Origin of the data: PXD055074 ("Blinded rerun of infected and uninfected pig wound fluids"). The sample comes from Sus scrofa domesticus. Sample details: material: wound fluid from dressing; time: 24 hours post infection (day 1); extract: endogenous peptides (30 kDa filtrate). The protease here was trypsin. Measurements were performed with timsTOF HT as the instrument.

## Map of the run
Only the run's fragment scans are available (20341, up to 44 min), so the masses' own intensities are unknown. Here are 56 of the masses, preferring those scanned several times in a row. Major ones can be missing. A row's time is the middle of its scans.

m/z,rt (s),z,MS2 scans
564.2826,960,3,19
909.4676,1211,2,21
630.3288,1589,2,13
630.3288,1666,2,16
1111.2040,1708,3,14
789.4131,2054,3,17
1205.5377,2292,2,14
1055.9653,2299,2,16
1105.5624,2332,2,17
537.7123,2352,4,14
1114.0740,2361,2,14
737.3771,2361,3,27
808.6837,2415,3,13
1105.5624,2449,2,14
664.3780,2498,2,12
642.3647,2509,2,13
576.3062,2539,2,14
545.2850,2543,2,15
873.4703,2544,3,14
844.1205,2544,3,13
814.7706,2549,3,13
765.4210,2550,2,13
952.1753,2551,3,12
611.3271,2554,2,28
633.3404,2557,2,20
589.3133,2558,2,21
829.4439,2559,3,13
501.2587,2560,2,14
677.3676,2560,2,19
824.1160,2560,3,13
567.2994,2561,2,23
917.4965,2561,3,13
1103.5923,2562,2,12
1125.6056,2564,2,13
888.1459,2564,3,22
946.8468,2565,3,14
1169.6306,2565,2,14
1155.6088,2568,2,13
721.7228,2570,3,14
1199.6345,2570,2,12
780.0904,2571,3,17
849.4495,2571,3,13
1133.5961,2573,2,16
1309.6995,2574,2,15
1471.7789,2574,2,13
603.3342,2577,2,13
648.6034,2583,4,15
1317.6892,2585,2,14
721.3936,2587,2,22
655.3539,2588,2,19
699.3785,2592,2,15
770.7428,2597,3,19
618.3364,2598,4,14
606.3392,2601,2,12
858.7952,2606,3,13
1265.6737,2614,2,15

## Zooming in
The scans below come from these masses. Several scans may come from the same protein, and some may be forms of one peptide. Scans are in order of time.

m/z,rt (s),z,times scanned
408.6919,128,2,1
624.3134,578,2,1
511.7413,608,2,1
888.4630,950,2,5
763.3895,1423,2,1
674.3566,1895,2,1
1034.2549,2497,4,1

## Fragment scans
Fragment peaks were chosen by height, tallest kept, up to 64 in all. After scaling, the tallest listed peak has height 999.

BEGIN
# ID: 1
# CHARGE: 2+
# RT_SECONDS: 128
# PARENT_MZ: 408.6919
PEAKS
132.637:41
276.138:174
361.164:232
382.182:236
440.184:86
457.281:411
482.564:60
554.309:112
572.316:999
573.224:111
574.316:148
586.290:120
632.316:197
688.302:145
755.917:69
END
Sequence: DEDGRPK
Estimated probability: 99%
From: Fibrinogen beta chain (FGB, P14477)
Peak annotations: y5 = 572.316; y4 = 457.281; y5-H2O = 554.309; b5 = 573.224

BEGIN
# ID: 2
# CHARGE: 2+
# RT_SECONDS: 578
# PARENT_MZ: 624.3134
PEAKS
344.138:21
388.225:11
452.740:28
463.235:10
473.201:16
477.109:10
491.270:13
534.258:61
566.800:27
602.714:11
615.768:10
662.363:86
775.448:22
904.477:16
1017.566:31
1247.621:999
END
Sequence: DDLEIKASGSGR
Estimated probability: 99%
From: Complement C3 (A0A480J2X2)
Peak annotations: precursor = 1247.621; y7 = 662.363; y6 = 534.258; y10 = 1017.566; y9²⁺ = 452.740; y11²⁺ = 566.800; y8 = 775.448; b3 = 344.138; y9 = 904.477; b4 = 473.201; y8²⁺ = 388.225; y5 = 463.235

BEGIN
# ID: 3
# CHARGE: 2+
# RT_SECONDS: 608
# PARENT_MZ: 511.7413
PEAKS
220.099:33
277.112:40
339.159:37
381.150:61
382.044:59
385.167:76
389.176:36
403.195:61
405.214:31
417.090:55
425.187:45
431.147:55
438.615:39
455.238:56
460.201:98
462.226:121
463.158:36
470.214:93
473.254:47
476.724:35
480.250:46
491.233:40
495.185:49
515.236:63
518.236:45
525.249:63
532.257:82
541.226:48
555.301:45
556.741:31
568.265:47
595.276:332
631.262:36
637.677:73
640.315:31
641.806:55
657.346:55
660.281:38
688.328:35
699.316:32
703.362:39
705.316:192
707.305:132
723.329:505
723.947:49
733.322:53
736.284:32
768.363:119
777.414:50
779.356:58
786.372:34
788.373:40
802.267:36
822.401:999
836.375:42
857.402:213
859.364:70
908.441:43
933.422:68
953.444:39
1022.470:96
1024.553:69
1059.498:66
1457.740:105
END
Sequence: AEVQDKGEF
Estimated probability: 99%
From: Fibrinogen alpha chain (A0A8D0SKY3)
Peak annotations: y7 = 822.401; y6 = 723.329; y5 = 595.276; b8 = 857.402; y6-H2O = 705.316; y4-H2O = 462.226; precursor = 1022.470; y8-H2O = 933.422; y7-NH3²⁺ = 403.195; y4 = 480.250; y2-H2O = 277.112

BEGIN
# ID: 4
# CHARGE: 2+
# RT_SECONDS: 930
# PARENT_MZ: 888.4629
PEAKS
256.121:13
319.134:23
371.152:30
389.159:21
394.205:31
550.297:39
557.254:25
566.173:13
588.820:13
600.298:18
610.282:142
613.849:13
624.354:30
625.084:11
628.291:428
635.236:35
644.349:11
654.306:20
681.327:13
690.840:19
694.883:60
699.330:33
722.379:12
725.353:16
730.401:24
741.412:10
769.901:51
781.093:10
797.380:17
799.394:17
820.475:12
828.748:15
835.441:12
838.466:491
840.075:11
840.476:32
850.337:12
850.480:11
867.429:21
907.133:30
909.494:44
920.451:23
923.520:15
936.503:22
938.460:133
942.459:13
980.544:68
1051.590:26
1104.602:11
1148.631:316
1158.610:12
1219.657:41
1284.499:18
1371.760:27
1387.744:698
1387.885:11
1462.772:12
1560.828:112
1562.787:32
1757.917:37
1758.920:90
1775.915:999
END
Sequence: SETAPAAPAAAPPAEKTPV
Estimated probability: 99%
From: a variant or close relative of Histone H2B (H2BC9, A0A8D0R4J0)
Peak annotations: precursor = 1775.915; y15 = 1387.744; y8 = 838.466; b7 = 628.291; y12 = 1148.631; b7-H2O = 610.282; b11 = 938.460; y10 = 980.544; y9 = 909.494; y13 = 1219.657; b4-H2O = 371.152; y11 = 1051.590; b6 = 557.254; b11-H2O = 920.451; b4 = 389.159; b10 = 867.429; a7 = 600.298; b8 = 725.353; b16-NH3²⁺ = 722.379; y8-H2O = 820.475; y6 = 644.349; y7 = 741.412

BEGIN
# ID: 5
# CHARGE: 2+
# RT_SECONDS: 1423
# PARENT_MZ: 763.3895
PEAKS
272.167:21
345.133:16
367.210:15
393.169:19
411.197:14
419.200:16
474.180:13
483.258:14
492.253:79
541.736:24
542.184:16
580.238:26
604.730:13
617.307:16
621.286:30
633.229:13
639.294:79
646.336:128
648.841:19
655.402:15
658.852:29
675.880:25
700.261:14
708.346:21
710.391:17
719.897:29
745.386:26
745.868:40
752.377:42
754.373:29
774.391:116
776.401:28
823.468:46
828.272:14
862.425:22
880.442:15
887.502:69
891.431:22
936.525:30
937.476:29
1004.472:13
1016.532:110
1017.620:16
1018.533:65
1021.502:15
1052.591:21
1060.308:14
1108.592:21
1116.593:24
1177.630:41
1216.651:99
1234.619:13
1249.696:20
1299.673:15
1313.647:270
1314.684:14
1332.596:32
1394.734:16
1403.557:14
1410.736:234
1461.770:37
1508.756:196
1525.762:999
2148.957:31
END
Sequence: DPPTVELQGGLM[Oxidation]PR
Estimated probability: 98%
From: Coagulation factor XIII A chain (F13A1, A0A8D0SF31)
Peak annotations: precursor = 1525.762; y12 = 1313.647; y13 = 1410.736; y6 = 646.336; y7 = 774.391; y9 = 1016.532; y11 = 1216.651; b5-H2O = 492.253; b6 = 639.294; y8 = 887.502; y8-CH4SO = 823.468; b7 = 752.377; b6-H2O = 621.286; b9 = 937.476; precursor-H2O²⁺ = 754.373; b8-H2O = 862.425; y2 = 272.167; y12-CH4SO = 1249.696; b4-H2O = 393.169; y12-NH3²⁺ = 648.841; y7-CH4SO = 710.391; y3 = 419.200; b8 = 880.442; b4 = 411.197

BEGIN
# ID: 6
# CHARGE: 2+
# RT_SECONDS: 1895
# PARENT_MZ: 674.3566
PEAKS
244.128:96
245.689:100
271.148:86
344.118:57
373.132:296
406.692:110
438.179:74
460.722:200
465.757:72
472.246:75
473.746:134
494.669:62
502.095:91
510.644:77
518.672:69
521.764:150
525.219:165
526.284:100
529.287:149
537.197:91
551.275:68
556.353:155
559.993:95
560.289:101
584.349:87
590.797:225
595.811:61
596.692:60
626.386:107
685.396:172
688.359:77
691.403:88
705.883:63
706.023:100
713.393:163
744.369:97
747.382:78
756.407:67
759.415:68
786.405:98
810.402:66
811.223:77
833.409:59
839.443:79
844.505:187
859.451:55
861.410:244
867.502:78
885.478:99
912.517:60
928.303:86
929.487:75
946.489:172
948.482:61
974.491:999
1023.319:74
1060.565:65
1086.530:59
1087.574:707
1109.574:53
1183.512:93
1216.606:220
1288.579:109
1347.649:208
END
Sequence: DSSTLSRNIIEL
Estimated probability: 99%
From: Fibrinogen alpha chain (A0A8D0SKY3)
Peak annotations: b9 = 974.491; b10 = 1087.574; b4-H2O = 373.132; b8 = 861.410; b11 = 1216.606; y7 = 844.505; a9 = 946.489; y5-NH3 = 584.349; b7 = 747.382; a8 = 833.409

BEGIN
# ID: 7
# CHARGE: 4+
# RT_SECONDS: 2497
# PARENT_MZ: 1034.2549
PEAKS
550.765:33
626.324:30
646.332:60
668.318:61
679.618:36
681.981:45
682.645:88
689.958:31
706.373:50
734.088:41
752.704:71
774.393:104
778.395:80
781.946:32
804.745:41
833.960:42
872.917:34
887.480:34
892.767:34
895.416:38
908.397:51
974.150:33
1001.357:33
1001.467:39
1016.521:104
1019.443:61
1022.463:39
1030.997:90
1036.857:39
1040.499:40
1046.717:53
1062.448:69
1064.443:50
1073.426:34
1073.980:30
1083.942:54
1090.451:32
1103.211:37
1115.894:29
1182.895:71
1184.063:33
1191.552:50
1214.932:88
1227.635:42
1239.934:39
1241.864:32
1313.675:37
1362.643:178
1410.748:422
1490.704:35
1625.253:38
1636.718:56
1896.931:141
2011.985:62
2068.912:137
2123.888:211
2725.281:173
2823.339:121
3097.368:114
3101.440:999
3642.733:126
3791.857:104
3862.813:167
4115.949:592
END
Compared with scan 5, the neutral mass is about 2608.23 Da heavier. The peaks in common include that scan's y6, y7, y9, y12 and y13.
Sequence: [Acetyl]-AETPGTGAAFGGRRALPPNTSNAEENDPPTVELQGGLM[Oxidation]PR
Estimated probability: 60%
From: Coagulation factor XIII A chain (F13A1, A0A8D0SF31), if the peptide is right
Peak annotations: b31-NH3 = 3101.440; y13 = 1410.748; b27²⁺ = 1362.643; b38 = 3862.813; y7 = 774.393; y9 = 1016.521; b16²⁺ = 778.395; y6 = 646.332; y12 = 1313.675; y8 = 887.480; y22-H2O²⁺ = 1184.063

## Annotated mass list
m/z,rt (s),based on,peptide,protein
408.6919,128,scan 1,DEDGRPK,FGB
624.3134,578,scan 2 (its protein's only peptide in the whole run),DDLEIKASGSGR,Complement C3 (A0A480J2X2) (rests on one peptide)
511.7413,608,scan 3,AEVQDKGEF,Fibrinogen alpha chain (A0A8D0SKY3)
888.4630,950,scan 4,SETAPAAPAAAPPAEKTPV,a variant or close relative of H2BC9
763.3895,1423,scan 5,DPPTVELQGGLM[Oxidation]PR,F13A1
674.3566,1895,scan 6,DSSTLSRNIIEL,Fibrinogen alpha chain (A0A8D0SKY3)
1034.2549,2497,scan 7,[Acetyl]-AETPGTGAAFGGRRALPPNTSNAEENDPPTVELQGGLM[Oxidation]PR (uncertain),"F13A1, if the peptide is right"

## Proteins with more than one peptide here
- Scans 3 and 6: 2 peptides of Fibrinogen alpha chain (A0A8D0SKY3). These scans cover residues 2-10 and 84-95 of its 879 residues.